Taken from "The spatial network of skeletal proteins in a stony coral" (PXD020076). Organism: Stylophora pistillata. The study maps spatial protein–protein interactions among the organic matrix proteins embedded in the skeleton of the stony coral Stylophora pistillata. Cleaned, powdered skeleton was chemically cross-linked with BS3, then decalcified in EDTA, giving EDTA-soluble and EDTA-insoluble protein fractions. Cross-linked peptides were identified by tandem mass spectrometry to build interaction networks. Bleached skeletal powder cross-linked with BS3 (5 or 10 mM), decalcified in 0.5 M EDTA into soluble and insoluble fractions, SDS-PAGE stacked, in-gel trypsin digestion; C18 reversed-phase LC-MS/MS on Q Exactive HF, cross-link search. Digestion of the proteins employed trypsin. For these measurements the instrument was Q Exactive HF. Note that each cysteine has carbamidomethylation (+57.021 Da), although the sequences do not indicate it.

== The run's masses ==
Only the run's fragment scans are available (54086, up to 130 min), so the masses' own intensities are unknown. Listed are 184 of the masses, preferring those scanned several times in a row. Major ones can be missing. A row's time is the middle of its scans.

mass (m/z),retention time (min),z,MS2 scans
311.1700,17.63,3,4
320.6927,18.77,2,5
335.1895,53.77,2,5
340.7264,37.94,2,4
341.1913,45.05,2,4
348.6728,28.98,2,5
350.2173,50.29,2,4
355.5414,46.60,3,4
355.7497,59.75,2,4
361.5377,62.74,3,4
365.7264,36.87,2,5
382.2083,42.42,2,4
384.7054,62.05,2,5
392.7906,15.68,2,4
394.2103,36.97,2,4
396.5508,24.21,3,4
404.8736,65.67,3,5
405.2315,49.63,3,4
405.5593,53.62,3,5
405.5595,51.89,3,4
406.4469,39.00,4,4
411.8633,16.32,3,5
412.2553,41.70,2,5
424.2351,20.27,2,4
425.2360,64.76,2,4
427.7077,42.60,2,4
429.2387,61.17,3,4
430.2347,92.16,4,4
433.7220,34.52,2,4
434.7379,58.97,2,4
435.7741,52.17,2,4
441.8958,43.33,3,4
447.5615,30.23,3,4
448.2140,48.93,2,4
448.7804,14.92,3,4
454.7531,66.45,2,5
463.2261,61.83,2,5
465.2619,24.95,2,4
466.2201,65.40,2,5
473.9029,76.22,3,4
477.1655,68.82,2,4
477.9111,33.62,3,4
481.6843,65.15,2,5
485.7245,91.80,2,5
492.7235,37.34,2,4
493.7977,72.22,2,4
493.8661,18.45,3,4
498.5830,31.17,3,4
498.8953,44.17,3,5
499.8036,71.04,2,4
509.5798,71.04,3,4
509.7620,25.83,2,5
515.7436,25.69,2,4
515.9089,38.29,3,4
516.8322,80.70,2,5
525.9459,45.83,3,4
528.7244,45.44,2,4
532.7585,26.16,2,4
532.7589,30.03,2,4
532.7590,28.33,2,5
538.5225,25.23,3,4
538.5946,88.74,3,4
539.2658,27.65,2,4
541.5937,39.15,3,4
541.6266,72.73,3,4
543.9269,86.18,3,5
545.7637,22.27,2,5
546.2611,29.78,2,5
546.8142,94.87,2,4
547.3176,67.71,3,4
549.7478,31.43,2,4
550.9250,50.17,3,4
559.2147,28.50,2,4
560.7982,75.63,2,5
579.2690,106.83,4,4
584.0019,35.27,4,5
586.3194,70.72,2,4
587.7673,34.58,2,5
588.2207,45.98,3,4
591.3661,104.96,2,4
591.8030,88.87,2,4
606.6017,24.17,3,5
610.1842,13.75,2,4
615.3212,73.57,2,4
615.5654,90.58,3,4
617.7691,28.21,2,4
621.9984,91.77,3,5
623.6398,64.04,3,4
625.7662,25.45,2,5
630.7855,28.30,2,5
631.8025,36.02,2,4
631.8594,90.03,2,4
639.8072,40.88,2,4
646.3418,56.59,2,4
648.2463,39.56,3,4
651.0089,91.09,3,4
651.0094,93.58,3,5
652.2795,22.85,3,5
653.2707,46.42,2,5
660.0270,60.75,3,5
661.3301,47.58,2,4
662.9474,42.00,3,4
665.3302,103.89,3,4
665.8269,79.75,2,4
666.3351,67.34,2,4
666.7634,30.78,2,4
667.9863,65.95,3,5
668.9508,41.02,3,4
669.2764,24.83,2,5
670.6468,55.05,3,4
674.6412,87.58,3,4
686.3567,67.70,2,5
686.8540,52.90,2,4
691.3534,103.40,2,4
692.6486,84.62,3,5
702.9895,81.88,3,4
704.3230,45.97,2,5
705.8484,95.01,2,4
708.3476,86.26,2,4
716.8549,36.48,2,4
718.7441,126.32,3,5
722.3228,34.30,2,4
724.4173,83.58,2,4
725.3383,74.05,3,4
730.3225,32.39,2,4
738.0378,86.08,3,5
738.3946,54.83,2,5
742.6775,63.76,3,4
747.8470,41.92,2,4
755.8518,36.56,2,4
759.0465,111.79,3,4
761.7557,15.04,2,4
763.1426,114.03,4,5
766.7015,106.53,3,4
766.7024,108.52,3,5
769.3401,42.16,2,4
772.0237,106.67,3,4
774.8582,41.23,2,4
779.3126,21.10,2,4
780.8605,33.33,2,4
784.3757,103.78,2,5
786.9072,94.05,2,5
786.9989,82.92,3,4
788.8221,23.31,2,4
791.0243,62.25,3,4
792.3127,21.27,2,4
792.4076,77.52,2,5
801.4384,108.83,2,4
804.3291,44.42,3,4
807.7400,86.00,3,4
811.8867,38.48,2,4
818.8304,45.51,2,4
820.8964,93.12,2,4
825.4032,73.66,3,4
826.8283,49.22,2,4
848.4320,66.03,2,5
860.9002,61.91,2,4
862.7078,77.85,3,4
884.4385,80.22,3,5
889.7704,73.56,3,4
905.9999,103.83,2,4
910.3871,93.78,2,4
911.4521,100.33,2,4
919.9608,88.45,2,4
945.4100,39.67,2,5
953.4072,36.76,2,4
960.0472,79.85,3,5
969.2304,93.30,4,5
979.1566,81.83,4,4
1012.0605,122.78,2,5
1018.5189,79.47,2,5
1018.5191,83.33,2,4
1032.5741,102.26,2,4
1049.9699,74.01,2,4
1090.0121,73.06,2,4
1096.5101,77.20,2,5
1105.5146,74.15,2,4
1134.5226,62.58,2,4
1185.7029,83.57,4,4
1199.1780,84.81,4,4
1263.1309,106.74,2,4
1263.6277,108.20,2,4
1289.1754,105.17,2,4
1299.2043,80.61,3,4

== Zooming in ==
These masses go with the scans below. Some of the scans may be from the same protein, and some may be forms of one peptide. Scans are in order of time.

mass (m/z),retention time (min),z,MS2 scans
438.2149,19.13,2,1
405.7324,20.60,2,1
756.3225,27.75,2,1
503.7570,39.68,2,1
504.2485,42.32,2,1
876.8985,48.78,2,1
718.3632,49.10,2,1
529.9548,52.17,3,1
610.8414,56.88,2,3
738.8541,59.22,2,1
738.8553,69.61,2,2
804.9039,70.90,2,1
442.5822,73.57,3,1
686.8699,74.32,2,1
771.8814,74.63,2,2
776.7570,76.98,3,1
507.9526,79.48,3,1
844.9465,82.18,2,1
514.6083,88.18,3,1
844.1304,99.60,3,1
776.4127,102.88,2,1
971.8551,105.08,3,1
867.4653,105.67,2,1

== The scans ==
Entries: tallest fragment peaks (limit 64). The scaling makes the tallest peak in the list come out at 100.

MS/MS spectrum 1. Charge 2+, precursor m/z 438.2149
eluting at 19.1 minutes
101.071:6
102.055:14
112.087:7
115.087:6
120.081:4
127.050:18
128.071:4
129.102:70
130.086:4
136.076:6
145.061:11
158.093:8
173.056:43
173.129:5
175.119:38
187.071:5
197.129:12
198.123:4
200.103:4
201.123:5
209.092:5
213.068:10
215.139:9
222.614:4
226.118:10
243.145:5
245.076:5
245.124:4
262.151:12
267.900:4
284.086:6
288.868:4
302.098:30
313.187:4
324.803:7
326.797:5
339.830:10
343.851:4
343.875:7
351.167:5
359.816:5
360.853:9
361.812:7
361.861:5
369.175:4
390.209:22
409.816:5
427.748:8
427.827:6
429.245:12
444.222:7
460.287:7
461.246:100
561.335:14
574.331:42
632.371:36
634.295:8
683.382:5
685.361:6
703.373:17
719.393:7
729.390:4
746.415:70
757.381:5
Interpreted peaks: {"101.071": "immonium Q", "102.055": "immonium E", "112.087": "immonium R-NH3", "145.061": "a2", "158.093": "y1-NH3", "173.056": "b2", "175.119": "y1", "200.103": "int(AQ)", "222.614": "y4-NH3^2", "245.076": "int(DE)", "245.124": "y2-NH3", "262.151": "y2", "284.086": "b3-H2O", "302.098": "b3", "313.187": "int(IAQ)", "390.209": "y3", "444.222": "y4-NH3", "461.246": "y4", "574.331": "y5", "685.361": "y6-H2O", "703.373": "y6"}
Top hit: GDEIAQSR
ID confidence: probable, 95%

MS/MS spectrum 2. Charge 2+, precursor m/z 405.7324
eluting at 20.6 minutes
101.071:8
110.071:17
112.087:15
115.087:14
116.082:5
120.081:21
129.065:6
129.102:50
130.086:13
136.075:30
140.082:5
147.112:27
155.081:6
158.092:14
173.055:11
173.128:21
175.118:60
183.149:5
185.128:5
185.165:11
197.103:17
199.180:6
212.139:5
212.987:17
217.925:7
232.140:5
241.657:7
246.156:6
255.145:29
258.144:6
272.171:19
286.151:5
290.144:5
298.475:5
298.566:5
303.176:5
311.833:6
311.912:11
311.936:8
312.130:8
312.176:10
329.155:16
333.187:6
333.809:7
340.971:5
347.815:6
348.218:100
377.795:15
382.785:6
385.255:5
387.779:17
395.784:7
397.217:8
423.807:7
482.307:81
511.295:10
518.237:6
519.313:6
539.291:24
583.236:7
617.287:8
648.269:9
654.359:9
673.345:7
Interpreted peaks: {"112.087": "immonium R-NH3", "158.092": "y1-NH3", "173.055": "b2", "175.118": "y1", "241.657": "y4^2", "255.145": "y2-NH3", "272.171": "y2", "312.130": "b3-NH3", "329.155": "b3", "348.218": "y6^2", "385.255": "y3", "397.217": "precursor-NH3^2", "482.307": "y4", "511.295": "a5", "539.291": "b5"}
Top hit: N[Deamidated]GRPIPR
ID confidence: secure, 99%

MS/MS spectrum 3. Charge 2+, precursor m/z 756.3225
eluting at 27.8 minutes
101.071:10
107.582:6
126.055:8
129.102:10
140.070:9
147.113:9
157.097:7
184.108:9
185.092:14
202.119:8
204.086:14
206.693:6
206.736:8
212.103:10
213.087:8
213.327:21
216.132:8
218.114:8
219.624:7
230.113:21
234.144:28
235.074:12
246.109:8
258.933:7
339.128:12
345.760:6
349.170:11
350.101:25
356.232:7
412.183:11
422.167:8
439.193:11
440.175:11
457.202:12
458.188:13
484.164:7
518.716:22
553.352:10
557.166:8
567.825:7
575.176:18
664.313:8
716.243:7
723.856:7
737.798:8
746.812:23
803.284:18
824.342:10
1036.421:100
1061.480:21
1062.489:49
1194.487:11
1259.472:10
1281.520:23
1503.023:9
Interpreted peaks: {"101.071": "a1", "129.102": "y1-H2O", "147.113": "y1", "202.119": "a2", "212.103": "b2-H2O", "213.087": "b2-NH3", "216.132": "y2-H2O", "230.113": "b2", "234.144": "y2", "246.109": "int(TSG)", "349.170": "y3", "457.202": "b5-H2O", "458.188": "b5-NH3", "518.716": "y9^2", "575.176": "int(PDCSD)", "664.313": "y6", "746.812": "precursor-H2O^2", "824.342": "y7", "1036.421": "y9", "1194.487": "y11", "1259.472": "b12-H2O", "1281.520": "y12"}
Top hit: QTSGTPDCSDIDSK isolated at M+1
ID confidence: secure, 99%

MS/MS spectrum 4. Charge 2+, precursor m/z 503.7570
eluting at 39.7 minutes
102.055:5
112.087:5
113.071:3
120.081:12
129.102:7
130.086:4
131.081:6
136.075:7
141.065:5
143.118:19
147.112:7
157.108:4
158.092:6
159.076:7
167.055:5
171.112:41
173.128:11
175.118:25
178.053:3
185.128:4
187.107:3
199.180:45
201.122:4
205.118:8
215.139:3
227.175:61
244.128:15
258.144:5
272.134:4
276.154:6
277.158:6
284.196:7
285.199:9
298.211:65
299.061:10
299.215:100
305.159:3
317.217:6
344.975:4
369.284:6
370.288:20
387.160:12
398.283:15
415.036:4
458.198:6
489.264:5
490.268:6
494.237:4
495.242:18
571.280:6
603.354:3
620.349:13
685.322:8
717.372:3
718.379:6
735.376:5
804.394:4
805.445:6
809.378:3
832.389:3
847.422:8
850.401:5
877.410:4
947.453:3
Interpreted peaks: {"112.087": "immonium R-NH3", "120.081": "immonium F", "157.108": "y1-H2O", "158.092": "y1-NH3", "175.118": "y1", "272.134": "b2", "305.159": "y2-NH3", "387.160": "b3", "458.198": "b4", "495.242": "precursor-NH3^2", "571.280": "b5", "620.349": "y5", "685.322": "b6", "735.376": "y6", "804.394": "a7", "832.389": "b7", "850.401": "y7"}
Top hit: RDDALNFR
ID confidence: secure, 99%

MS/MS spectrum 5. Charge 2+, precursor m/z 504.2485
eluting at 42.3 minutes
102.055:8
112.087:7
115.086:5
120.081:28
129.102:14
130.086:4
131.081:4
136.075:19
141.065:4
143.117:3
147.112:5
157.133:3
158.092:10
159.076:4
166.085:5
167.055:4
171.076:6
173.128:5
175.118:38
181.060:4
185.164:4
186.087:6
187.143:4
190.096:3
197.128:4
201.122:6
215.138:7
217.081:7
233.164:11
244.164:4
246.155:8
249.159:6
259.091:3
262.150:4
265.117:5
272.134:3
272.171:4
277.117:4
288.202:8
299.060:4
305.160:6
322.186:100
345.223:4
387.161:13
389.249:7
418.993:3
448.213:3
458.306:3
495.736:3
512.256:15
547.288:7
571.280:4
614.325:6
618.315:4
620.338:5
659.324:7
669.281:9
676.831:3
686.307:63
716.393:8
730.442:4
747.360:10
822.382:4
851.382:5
Relative to scan 4, this peptide measures about 0.98 Da heavier. Shared peaks include that scan's b2, b3, b5 and y1. Shifted by that mass: that scan's b6 to 686.307, y7 to 851.382.
Interpreted peaks: {"112.087": "immonium R-NH3", "120.081": "immonium F", "158.092": "y1-NH3", "175.118": "y1", "272.134": "b2", "305.160": "y2-NH3", "322.186": "y2", "387.161": "b3", "495.736": "precursor-NH3^2", "571.280": "b5", "669.281": "b6-NH3", "686.307": "b6", "851.382": "y7"}
Top hit: RDDALN[Deamidated]FR
ID confidence: secure, 99%

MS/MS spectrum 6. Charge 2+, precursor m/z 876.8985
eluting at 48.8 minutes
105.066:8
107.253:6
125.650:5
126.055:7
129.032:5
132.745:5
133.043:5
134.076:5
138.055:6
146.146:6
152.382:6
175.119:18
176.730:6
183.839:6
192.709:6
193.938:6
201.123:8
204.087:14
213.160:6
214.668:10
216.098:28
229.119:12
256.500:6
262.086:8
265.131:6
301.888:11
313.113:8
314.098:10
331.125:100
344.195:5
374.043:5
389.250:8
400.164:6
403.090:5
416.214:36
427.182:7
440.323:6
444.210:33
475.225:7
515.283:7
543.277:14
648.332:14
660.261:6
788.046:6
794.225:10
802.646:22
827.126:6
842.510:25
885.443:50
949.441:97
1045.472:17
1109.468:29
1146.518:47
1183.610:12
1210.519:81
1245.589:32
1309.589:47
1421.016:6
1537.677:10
Interpreted peaks: {"133.043": "immonium C(cam)", "175.119": "y1", "201.123": "int(VT)", "213.160": "int(IV)", "216.098": "b2", "229.119": "int(DI)", "262.086": "int(TC)", "313.113": "b3-H2O", "314.098": "b3-NH3", "331.125": "b3", "389.250": "y3", "416.214": "a4", "427.182": "b4-NH3", "444.210": "b4", "475.225": "y9^2", "515.283": "a5", "543.277": "b5", "648.332": "y6", "885.443": "y9-CH4SO", "949.441": "y9", "1045.472": "y10-CH4SO", "1109.468": "y10", "1146.518": "y11-CH4SO", "1210.519": "y11", "1245.589": "y12-CH4SO", "1309.589": "y12"}
Top hit: SQDIVTCPGM[Oxidation]GSDLTR
ID confidence: secure, 99%

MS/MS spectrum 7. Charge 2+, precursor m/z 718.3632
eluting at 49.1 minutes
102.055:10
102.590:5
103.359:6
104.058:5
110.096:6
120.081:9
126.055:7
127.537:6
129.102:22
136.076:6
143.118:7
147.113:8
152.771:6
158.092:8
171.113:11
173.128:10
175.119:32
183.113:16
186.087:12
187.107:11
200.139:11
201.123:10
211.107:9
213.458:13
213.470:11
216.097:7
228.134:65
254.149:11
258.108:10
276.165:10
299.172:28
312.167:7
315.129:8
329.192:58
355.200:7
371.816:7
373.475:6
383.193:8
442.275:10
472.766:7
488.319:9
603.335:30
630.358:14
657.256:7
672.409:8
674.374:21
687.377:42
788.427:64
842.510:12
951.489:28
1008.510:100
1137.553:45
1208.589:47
Interpreted peaks: {"102.055": "immonium E", "136.076": "immonium Y", "158.092": "y1-NH3", "175.119": "y1", "186.087": "int(NA)", "200.139": "a2", "211.107": "b2-NH3", "228.134": "b2", "258.108": "int(AEG)", "299.172": "b3", "312.167": "y3-NH3", "315.129": "int(NAE)", "329.192": "y3", "442.275": "y4", "630.358": "y6", "687.377": "y7", "788.427": "y8", "951.489": "y9", "1008.510": "y10", "1137.553": "y11", "1208.589": "y12"}
Top hit: INAEGYTGSTLPGR
ID confidence: secure, 99%

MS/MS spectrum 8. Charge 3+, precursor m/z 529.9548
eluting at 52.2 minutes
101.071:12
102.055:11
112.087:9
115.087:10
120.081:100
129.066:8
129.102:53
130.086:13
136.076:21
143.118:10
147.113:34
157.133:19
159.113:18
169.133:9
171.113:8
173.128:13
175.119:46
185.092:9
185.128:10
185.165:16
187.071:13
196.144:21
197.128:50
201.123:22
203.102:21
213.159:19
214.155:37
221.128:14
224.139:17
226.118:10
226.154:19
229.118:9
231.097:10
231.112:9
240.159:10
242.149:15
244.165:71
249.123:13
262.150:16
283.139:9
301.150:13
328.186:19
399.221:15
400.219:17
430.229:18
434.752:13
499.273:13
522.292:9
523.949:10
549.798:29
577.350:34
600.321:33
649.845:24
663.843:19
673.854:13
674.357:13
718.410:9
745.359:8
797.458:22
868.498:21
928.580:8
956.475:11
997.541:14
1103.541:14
Interpreted peaks: {"101.071": "a1", "102.055": "immonium E", "112.087": "immonium R-NH3", "120.081": "immonium F", "129.102": "y1-H2O", "130.086": "y1-NH3", "147.113": "y1", "214.155": "a2", "224.139": "b2-H2O", "226.154": "y2-H2O", "242.149": "b2", "244.165": "y2", "434.752": "y9^2", "499.273": "y10^2", "523.949": "precursor-H2O^3", "549.798": "y11^2", "600.321": "y12^2", "663.843": "b13-H2O^2", "673.854": "y13^2", "674.357": "y13^2 13C", "797.458": "y8", "868.498": "y9", "997.541": "y10"}
Top hit: QLFTTEAGSRPGVPK
ID confidence: secure, 99%

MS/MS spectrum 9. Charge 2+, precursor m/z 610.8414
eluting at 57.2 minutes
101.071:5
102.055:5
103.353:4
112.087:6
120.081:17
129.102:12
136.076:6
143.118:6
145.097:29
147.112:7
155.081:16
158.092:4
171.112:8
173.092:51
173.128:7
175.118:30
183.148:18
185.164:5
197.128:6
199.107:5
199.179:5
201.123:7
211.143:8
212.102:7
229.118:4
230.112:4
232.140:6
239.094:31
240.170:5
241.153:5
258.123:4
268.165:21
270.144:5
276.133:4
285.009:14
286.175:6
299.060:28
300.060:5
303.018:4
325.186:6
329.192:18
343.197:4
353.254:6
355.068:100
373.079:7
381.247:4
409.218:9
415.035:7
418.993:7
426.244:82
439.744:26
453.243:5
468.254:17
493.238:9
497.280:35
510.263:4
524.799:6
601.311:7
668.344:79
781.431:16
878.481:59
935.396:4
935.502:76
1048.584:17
Interpreted peaks: none
Top hit: no reliable match

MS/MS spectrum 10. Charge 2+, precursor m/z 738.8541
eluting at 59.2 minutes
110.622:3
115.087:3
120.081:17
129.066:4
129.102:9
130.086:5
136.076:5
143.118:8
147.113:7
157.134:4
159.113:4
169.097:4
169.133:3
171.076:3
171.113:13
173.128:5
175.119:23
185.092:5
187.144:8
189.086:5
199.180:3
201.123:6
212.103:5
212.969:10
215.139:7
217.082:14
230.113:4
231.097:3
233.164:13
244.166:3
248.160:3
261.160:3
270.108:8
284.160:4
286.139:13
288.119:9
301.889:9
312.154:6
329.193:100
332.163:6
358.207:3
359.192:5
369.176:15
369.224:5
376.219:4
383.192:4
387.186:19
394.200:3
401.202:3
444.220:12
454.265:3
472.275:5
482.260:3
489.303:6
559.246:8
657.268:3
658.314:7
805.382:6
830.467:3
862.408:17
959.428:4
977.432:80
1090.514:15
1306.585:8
Interpreted peaks: {"120.081": "immonium F", "143.118": "a2", "171.113": "b2", "175.119": "y1", "187.144": "int(TI-CO)", "189.086": "int(DT-CO)", "215.139": "int(TI)", "217.082": "int(DT)", "270.108": "int(DPG)", "286.139": "b3", "288.119": "int(ADT)", "329.193": "y3", "359.192": "a4", "369.176": "b4-H2O", "387.186": "b4", "401.202": "int(ADTI)", "444.220": "y4", "482.260": "b5-H2O", "559.246": "y5", "658.314": "y6", "805.382": "y7", "862.408": "y8", "959.428": "y9-H2O", "977.432": "y9", "1090.514": "y10", "1306.585": "y12"}
Top hit: VADTIN[Deamidated]GFVDDPGR
ID confidence: secure, 99%

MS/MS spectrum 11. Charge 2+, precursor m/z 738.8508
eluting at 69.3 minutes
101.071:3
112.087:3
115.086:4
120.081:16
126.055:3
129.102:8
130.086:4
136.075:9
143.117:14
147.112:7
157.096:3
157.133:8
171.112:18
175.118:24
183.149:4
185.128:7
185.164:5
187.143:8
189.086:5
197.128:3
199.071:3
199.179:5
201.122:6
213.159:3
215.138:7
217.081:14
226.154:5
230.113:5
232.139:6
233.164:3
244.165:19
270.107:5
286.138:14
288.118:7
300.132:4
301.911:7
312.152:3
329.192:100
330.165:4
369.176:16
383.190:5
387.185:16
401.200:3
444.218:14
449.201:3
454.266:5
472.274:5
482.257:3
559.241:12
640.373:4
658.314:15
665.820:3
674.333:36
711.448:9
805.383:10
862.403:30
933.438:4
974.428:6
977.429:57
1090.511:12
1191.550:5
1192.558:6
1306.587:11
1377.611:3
Same precursor as scan 10, but 10 min later. The peaks in common include that scan's y4, y5, y6, y7, y8, y9, y10 and y12.
Interpreted peaks: {"112.087": "immonium R-NH3", "120.081": "immonium F", "143.117": "a2", "171.112": "b2", "175.118": "y1", "187.143": "int(TI-CO)", "189.086": "int(DT-CO)", "197.128": "int(TI-H2O)", "199.071": "int(DT-H2O)", "215.138": "int(TI)", "217.081": "int(DT)", "232.139": "y2", "270.107": "int(DPG)", "286.138": "b3", "288.118": "int(ADT)", "312.152": "int(DTI-H2O)", "329.192": "y3", "330.165": "int(DTI)", "369.176": "b4-H2O", "387.185": "b4", "401.200": "int(ADTI)", "444.218": "y4", "482.257": "b5-H2O", "559.241": "y5", "658.314": "y6", "805.383": "y7", "862.403": "y8", "977.429": "y9", "1090.511": "y10", "1191.550": "y11", "1192.558": "y11 13C", "1306.587": "y12", "1377.611": "y13"}
Top hit: VADTIN[Deamidated]GFVDDPGR
ID confidence: secure, 99%

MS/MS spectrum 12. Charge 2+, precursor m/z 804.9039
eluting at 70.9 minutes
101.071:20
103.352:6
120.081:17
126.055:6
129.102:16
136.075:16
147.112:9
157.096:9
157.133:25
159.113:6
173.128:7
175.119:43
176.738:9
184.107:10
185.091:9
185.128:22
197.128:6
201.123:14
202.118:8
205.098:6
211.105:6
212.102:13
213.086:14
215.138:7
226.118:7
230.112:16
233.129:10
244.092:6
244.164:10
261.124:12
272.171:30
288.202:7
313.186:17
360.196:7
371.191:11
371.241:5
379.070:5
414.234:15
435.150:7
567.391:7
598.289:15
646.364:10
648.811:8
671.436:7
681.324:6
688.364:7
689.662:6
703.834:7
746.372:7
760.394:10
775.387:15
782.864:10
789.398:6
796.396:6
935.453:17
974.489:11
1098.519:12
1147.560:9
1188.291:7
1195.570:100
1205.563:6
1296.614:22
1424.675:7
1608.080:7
Interpreted peaks: {"101.071": "immonium Q", "120.081": "immonium F", "136.075": "immonium Y", "157.133": "a2", "175.119": "y1", "185.128": "b2", "197.128": "int(VP)", "202.118": "int(QT-CO)", "212.102": "int(QT-H2O)", "230.112": "int(QT)", "233.129": "int(PY-CO)", "244.092": "int(DQ)", "261.124": "int(PY)", "272.171": "y2", "313.186": "b3", "371.241": "y3", "414.234": "b4", "598.289": "y10^2", "646.364": "y5", "648.811": "y11^2", "703.834": "y12-H2O^2", "796.396": "precursor-NH3^2", "935.453": "y8", "1098.519": "y9", "1195.570": "y10", "1296.614": "y11", "1424.675": "y12"}
Top hit: ALQTPYSSDQFVPR
ID confidence: secure, 99%

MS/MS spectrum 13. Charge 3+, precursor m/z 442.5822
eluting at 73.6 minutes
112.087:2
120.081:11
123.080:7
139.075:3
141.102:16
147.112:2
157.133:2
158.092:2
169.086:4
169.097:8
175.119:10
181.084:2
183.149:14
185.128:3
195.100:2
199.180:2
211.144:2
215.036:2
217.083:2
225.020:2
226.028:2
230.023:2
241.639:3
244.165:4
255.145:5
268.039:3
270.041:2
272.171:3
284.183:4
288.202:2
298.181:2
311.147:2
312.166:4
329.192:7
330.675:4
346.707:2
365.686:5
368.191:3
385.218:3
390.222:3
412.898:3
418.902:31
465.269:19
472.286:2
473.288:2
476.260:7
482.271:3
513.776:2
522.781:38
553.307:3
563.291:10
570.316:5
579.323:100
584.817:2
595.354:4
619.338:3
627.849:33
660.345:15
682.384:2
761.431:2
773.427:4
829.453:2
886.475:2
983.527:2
Interpreted peaks: {"112.087": "immonium R-NH3", "120.081": "immonium F", "141.102": "a2", "158.092": "y1-NH3", "169.097": "b2", "175.119": "y1", "183.149": "int(PL-CO)", "211.144": "int(PL)", "255.145": "y2-NH3", "272.171": "y2", "312.166": "y3-NH3", "329.192": "y3", "330.675": "y6^2", "385.218": "int(LDR)", "418.902": "y11^3", "465.269": "y8^2", "476.260": "y4", "482.271": "int(PLDR)", "513.776": "y9-H2O^2", "522.781": "y9^2", "553.307": "b5", "563.291": "y5", "570.316": "y10-H2O^2", "579.323": "y10^2", "595.354": "int(PLDRL)", "619.338": "y11-NH3^2", "627.849": "y11^2", "660.345": "y6", "773.427": "y7"}
Top hit: APLDRLPSFGPR
ID confidence: secure, 99%

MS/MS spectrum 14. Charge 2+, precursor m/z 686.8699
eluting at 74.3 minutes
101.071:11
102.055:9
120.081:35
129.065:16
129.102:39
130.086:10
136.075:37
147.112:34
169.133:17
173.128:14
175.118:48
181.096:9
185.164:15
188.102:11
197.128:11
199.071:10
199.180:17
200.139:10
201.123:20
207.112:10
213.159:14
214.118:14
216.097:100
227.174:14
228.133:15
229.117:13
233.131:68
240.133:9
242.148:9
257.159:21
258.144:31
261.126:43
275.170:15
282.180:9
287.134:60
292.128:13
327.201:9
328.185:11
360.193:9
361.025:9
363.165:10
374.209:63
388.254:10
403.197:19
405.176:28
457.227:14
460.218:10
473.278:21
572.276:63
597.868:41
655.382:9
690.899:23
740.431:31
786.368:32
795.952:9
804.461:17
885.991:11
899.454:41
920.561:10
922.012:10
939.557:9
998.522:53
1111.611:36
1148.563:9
Interpreted peaks: {"101.071": "immonium Q", "175.118": "y1", "197.128": "b2-CH4SO", "233.131": "a2", "261.126": "b2", "328.185": "int(LVD)", "374.209": "b3", "473.278": "b4", "572.276": "y5", "786.368": "y7", "899.454": "y8", "998.522": "y9", "1111.611": "y10"}
Top hit: M[Oxidation]IIVLVDGPQDR isolated at M+1
ID confidence: secure, 99%

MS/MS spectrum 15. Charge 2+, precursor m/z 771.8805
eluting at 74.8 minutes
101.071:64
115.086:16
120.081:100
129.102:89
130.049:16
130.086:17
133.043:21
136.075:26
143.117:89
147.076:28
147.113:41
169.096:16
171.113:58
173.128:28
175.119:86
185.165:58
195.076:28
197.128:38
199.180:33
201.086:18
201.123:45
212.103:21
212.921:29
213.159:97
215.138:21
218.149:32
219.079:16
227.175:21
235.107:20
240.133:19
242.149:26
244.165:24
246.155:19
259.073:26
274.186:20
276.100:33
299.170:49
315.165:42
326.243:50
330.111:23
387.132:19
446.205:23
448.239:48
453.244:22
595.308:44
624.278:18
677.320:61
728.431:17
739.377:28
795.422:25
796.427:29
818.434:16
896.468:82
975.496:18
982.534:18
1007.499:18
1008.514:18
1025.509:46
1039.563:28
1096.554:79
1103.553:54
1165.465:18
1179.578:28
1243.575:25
Interpreted peaks: {"101.071": "immonium Q", "120.081": "immonium F", "129.102": "y1-H2O", "130.086": "y1-NH3", "143.117": "a2", "147.113": "y1", "171.113": "b2", "201.123": "y2-NH3", "218.149": "y2", "299.170": "b3", "446.205": "b4", "448.239": "y4", "453.244": "b5-CH4SO", "595.308": "y5", "677.320": "y12-H2O^2", "739.377": "precursor-CH4SO^2", "795.422": "y7", "796.427": "y7 13C", "896.468": "y8", "1007.499": "y9-H2O", "1025.509": "y9", "1096.554": "y10", "1179.578": "y11-CH4SO", "1243.575": "y11"}
Top hit: GLQM[Oxidation]AETSLFTEAK isolated at M+1
ID confidence: secure, 99%

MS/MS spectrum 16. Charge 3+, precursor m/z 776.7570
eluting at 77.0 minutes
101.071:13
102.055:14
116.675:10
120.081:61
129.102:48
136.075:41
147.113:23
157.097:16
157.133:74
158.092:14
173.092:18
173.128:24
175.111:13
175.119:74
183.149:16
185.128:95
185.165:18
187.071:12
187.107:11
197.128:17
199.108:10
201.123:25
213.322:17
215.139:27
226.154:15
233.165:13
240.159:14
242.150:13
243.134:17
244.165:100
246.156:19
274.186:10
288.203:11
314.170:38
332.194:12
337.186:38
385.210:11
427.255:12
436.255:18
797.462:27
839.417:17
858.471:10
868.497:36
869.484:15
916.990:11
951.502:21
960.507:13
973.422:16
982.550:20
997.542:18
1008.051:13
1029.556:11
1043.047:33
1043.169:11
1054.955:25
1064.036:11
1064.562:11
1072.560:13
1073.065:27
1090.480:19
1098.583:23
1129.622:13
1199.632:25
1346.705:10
Against scan 8, the neutral mass is about 740.41 Da heavier. The peaks in common include that scan's y1, y2, y8, y9 and y10. Shifted by that mass: scan 8's b2 to 982.550 (b9 here).
Interpreted peaks: {"101.071": "immonium Q", "102.055": "immonium E", "120.081": "immonium F", "129.102": "y1-H2O", "147.113": "y1", "157.097": "int(GV)", "157.133": "a2", "185.128": "b2", "187.071": "int(AD)", "197.128": "int(VP)", "215.139": "int(LE-CO)", "226.154": "y2-H2O", "242.150": "int(QL)", "243.134": "int(LE)", "244.165": "y2", "314.170": "b3", "427.255": "b4", "797.462": "y8", "858.471": "y16^2", "868.497": "y9", "869.484": "b8", "951.502": "y18^2", "982.550": "b9", "997.542": "y10", "1008.051": "y19^2", "1043.047": "b20^2", "1072.560": "y20^2", "1073.065": "y20^2 13C", "1098.583": "y11", "1129.622": "b10", "1199.632": "y12", "1346.705": "y13"}
Top hit: ALELADKQLFTTEAGSRPGVPK
ID confidence: secure, 99%

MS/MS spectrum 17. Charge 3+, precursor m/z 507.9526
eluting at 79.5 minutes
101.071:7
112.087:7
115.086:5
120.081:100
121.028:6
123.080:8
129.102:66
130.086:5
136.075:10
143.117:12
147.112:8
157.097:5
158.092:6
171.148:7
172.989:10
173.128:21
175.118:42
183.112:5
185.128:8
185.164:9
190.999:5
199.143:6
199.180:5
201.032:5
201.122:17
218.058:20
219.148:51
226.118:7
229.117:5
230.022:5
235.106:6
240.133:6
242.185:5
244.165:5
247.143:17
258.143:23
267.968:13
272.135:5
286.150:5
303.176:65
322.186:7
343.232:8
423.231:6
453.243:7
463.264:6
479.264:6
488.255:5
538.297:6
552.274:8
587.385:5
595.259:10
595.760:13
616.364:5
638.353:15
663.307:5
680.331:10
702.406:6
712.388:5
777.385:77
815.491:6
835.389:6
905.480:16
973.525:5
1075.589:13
Interpreted peaks: {"101.071": "immonium Q", "112.087": "immonium R-NH3", "120.081": "immonium F", "136.075": "immonium Y", "158.092": "y1-NH3", "173.128": "int(SI-CO)", "175.118": "y1", "183.112": "int(SI-H2O)", "201.122": "int(SI)", "219.148": "a2", "235.106": "int(FS)", "240.133": "int(SIG-H2O)", "242.185": "int(IK)", "247.143": "b2", "258.143": "int(SIG)", "286.150": "y2-NH3", "303.176": "y2", "453.243": "y7^2", "538.297": "y9^2", "638.353": "y11^2", "663.307": "y5-NH3", "680.331": "y5", "777.385": "y6", "905.480": "y7", "1075.589": "y9"}
Top hit: VFSIGIKPYVN[Deamidated]QR
ID confidence: secure, 98%

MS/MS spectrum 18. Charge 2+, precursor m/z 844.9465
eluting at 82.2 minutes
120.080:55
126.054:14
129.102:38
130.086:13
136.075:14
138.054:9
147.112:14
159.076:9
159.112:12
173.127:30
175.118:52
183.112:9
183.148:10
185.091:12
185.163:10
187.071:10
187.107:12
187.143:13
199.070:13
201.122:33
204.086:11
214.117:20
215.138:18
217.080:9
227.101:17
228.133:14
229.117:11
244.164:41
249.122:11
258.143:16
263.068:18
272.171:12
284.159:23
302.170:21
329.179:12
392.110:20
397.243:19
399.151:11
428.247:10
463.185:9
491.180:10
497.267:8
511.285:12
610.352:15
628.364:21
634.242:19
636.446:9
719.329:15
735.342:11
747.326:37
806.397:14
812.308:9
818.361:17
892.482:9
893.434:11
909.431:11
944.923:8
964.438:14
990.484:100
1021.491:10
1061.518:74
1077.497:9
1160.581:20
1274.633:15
Interpreted peaks: {"129.102": "y1-H2O", "130.086": "y1-NH3", "136.075": "immonium Y", "147.112": "y1", "173.127": "a2", "183.112": "b2-H2O", "185.091": "int(PS)", "187.143": "int(LT-CO)", "201.122": "b2", "214.117": "int(NV)", "215.138": "int(LT)", "228.133": "int(LN)", "244.164": "y2", "284.159": "b3-H2O", "302.170": "b3", "329.179": "int(TLN)", "397.243": "b4-H2O", "428.247": "int(TLNV)", "511.285": "b5-H2O", "610.352": "b6-H2O", "628.364": "b6", "634.242": "int(PSN[Deamidated]GNY)", "806.397": "y7", "893.434": "y8", "990.484": "y9", "1061.518": "y10", "1160.581": "y11", "1274.633": "y12"}
Top hit: SLTLNVAPSN[Deamidated]GNYIPK
ID confidence: favoured, 75%
Other candidates: SLTLNVAPSNGN[Deamidated]YIPK [outside chance, 20%]
The site of the modification is ambiguous.

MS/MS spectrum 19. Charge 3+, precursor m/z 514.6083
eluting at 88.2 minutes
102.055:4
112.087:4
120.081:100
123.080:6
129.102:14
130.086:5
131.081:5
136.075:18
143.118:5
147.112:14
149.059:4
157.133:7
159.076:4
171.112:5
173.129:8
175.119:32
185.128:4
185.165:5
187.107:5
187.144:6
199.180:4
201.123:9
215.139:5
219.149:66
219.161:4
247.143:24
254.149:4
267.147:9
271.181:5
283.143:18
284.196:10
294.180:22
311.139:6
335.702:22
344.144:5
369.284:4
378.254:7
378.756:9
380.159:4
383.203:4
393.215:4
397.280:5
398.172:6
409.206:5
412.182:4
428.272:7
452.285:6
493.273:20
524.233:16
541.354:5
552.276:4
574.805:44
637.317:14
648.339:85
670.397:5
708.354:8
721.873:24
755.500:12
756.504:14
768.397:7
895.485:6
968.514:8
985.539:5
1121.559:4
Interpreted peaks: {"102.055": "immonium E", "112.087": "immonium R-NH3", "120.081": "immonium F", "136.075": "immonium Y", "173.129": "int(SI-CO)", "175.119": "y1", "201.123": "int(SI)", "219.149": "a2", "247.143": "b2", "271.181": "y4^2", "283.143": "int(FY-CO)", "311.139": "int(FY)", "335.702": "y5^2", "380.159": "int(FYS-H2O)", "393.215": "y6^2", "398.172": "int(FYS)", "428.272": "y3", "493.273": "y8^2", "541.354": "y4", "574.805": "y9^2", "648.339": "y10^2", "670.397": "y5", "721.873": "y11^2", "768.397": "y6-NH3", "968.514": "y8-NH3", "985.539": "y8"}
Top hit: VFFYSIDELPRR
ID confidence: secure, 99%

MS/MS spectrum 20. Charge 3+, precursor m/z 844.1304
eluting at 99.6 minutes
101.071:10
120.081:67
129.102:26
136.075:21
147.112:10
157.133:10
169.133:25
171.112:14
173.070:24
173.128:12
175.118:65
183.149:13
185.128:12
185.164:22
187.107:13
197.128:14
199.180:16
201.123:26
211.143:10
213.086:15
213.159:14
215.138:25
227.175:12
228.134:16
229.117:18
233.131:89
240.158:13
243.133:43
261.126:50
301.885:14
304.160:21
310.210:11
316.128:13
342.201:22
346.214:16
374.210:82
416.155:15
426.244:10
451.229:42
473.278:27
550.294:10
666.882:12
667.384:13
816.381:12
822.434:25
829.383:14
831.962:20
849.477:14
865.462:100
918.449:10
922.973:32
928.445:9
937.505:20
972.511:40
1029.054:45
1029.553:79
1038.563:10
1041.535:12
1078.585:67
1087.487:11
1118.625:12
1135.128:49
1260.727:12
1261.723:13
Interpreted peaks: {"101.071": "immonium Q", "136.075": "immonium Y", "173.128": "int(IS-CO)", "175.118": "y1", "183.149": "int(PL-CO)", "185.164": "int(IV-CO)", "197.128": "b2-CH4SO", "199.180": "int(II-CO)", "201.123": "int(IS)", "211.143": "int(PL)", "213.159": "int(IV)", "227.175": "int(II)", "233.131": "a2", "261.126": "b2", "310.210": "b3-CH4SO", "346.214": "a3", "374.210": "b3", "473.278": "b4", "666.882": "y11^2", "667.384": "y11^2 13C", "849.477": "y7", "865.462": "y15^2", "922.973": "y16^2", "972.511": "y17^2", "1029.054": "y18^2", "1029.553": "y18^2 13C", "1078.585": "y19^2", "1135.128": "y20^2"}
Top hit: M[Oxidation]IIVLVDGPQDRDVISYTPLIR isolated at M+1
ID confidence: probable, 90%

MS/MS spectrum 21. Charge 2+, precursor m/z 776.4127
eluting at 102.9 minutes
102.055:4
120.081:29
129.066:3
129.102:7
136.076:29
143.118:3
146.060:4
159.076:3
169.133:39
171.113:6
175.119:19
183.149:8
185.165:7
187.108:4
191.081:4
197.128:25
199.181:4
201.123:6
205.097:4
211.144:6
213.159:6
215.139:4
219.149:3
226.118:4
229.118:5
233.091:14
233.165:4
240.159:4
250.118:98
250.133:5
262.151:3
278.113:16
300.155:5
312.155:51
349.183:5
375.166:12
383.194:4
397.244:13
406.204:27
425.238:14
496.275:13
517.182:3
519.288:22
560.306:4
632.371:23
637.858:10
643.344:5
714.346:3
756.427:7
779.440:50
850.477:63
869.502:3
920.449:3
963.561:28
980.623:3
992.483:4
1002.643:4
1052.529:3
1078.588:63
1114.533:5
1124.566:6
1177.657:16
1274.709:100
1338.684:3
Interpreted peaks: {"120.081": "immonium F", "136.076": "immonium Y", "143.118": "int(IG-CO)", "169.133": "int(PV-CO)", "171.113": "int(IG)", "175.119": "y1", "197.128": "int(PV)", "201.123": "int(DI-CO)", "229.118": "int(DI)", "250.118": "a2", "262.151": "y2", "278.113": "b2", "300.155": "int(DIA)", "312.155": "int(PVD)", "349.183": "y3", "375.166": "b3", "406.204": "y4", "425.238": "int(PVDI)", "496.275": "int(PVDIA)", "519.288": "y5", "632.371": "y6", "637.858": "y12^2", "643.344": "int(PVDIAF)", "779.440": "y7", "850.477": "y8", "920.449": "b8", "963.561": "y9", "1078.588": "y10", "1177.657": "y11", "1274.709": "y12"}
Top hit: NYPVDIAFLIGSSR
ID confidence: secure, 99%

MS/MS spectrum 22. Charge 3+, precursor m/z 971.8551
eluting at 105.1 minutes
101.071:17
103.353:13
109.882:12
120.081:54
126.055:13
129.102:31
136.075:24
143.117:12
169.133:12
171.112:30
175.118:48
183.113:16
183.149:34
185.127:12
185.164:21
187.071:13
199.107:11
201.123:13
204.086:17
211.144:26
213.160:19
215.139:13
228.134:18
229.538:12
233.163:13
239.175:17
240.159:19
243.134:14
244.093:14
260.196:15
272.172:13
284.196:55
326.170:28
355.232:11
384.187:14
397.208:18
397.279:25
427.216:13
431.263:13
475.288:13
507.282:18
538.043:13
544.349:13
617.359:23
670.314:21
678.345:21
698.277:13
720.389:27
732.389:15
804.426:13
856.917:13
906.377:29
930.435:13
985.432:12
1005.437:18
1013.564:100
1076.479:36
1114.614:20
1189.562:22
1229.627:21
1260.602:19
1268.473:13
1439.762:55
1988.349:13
Interpreted peaks: {"101.071": "immonium Q", "120.081": "immonium F", "129.102": "y1-H2O", "143.117": "a2", "171.112": "b2", "260.196": "y2", "284.196": "b3", "326.170": "int(PLN[Deamidated])", "384.187": "int(TGPQ)", "397.208": "int(PLAD)", "397.279": "b4", "427.216": "int(PLN[Deamidated]T)", "475.288": "y4", "507.282": "y10^2", "544.349": "b5", "617.359": "y6", "670.314": "int(PQSTQQ)", "720.389": "y14^2", "732.389": "y7", "1013.564": "y10", "1114.614": "y11", "1229.627": "y12", "1439.762": "y14"}
Top hit: VALLFTTGPQSTQQPLN[Deamidated]TPLADAASQLK isolated at M+2
ID confidence: probable, 90%

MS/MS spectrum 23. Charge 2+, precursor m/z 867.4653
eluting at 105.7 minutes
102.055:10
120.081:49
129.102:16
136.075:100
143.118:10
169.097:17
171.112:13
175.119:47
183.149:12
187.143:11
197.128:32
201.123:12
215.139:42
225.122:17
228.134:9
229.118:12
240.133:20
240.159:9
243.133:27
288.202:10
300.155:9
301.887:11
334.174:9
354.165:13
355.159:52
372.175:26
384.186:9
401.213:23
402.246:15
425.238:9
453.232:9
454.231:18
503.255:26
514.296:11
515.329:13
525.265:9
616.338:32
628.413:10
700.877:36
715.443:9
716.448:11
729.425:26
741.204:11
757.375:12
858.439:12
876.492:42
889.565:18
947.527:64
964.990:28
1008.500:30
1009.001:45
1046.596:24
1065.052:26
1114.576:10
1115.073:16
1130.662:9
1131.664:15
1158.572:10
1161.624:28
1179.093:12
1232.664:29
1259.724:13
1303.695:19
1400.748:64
Interpreted peaks: {"120.081": "immonium F", "136.075": "immonium Y", "143.118": "a2", "169.097": "int(PA)", "171.112": "b2", "175.119": "y1", "240.133": "int(PAA)", "334.174": "b3", "355.159": "int(PAAD)", "454.231": "int(PAADV)", "503.255": "y5", "525.265": "int(PAADVA)", "616.338": "y6", "700.877": "y14^2", "729.425": "y7", "858.439": "b9", "876.492": "y8", "947.527": "y9", "1046.596": "y10", "1161.624": "y11", "1232.664": "y12", "1303.695": "y13", "1400.748": "y14"}
Top hit: GLYPAADVAFLLGSSPR
ID confidence: secure, 99%

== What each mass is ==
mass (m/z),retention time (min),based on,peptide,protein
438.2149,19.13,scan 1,GDEIAQSR,Col6a4
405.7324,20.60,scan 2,N[Deamidated]GRPIPR,Col6a4
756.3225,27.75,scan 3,QTSGTPDCSDIDSK isolated at M+1,Col6a4
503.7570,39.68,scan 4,RDDALNFR,Col6a4
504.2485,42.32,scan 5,RDDALN[Deamidated]FR,Col6a4
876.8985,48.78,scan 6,SQDIVTCPGM[Oxidation]GSDLTR,Col6a4
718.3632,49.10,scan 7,INAEGYTGSTLPGR,Col6a4
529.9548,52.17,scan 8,QLFTTEAGSRPGVPK,Col6a4
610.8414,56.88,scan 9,unlabelled,-
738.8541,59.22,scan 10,VADTIN[Deamidated]GFVDDPGR,Col6a4
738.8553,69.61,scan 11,VADTIN[Deamidated]GFVDDPGR,Col6a4
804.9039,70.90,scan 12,ALQTPYSSDQFVPR,Col6a4
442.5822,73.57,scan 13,APLDRLPSFGPR,Col6a4
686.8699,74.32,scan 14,M[Oxidation]IIVLVDGPQDR isolated at M+1,Col6a4
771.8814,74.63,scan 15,GLQM[Oxidation]AETSLFTEAK isolated at M+1,Col6a4
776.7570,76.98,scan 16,ALELADKQLFTTEAGSRPGVPK,Col6a4
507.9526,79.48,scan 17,VFSIGIKPYVN[Deamidated]QR,Col6a4
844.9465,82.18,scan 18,SLTLNVAPSN[Deamidated]GNYIPK (site uncertain),Col6a4
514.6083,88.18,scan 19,VFFYSIDELPRR,Col6a4
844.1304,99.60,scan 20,M[Oxidation]IIVLVDGPQDRDVISYTPLIR isolated at M+1,Col6a4
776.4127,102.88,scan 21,NYPVDIAFLIGSSR,Col6a4
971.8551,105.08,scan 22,VALLFTTGPQSTQQPLN[Deamidated]TPLADAASQLK isolated at M+2,Col6a4
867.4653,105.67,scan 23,GLYPAADVAFLLGSSPR,Col6a4

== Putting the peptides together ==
- Scans 1, 2, 3, 4, 5, 6, 7, 8, 10, 11, 12, 13, 14, 15, 16, 17, 18, 19, 20, 21, 22 and 23: 20 peptides of Collagen alpha-4(VI) chain (Col6a4, A0A2B4RH85). These scans cover residues 2379-2406, 3411-3424, 3458-3473, 3510-3517, 4558-4573, 4607-4620, 5026-5032, 5420-5427, 5493-5506, 5784-5805, 5837-5849, 5876-5889, 6093-6106, 6381-6394, 6463-6474, 6487-6503, 6601-6622 and 6658-6669 of its 7642 residues.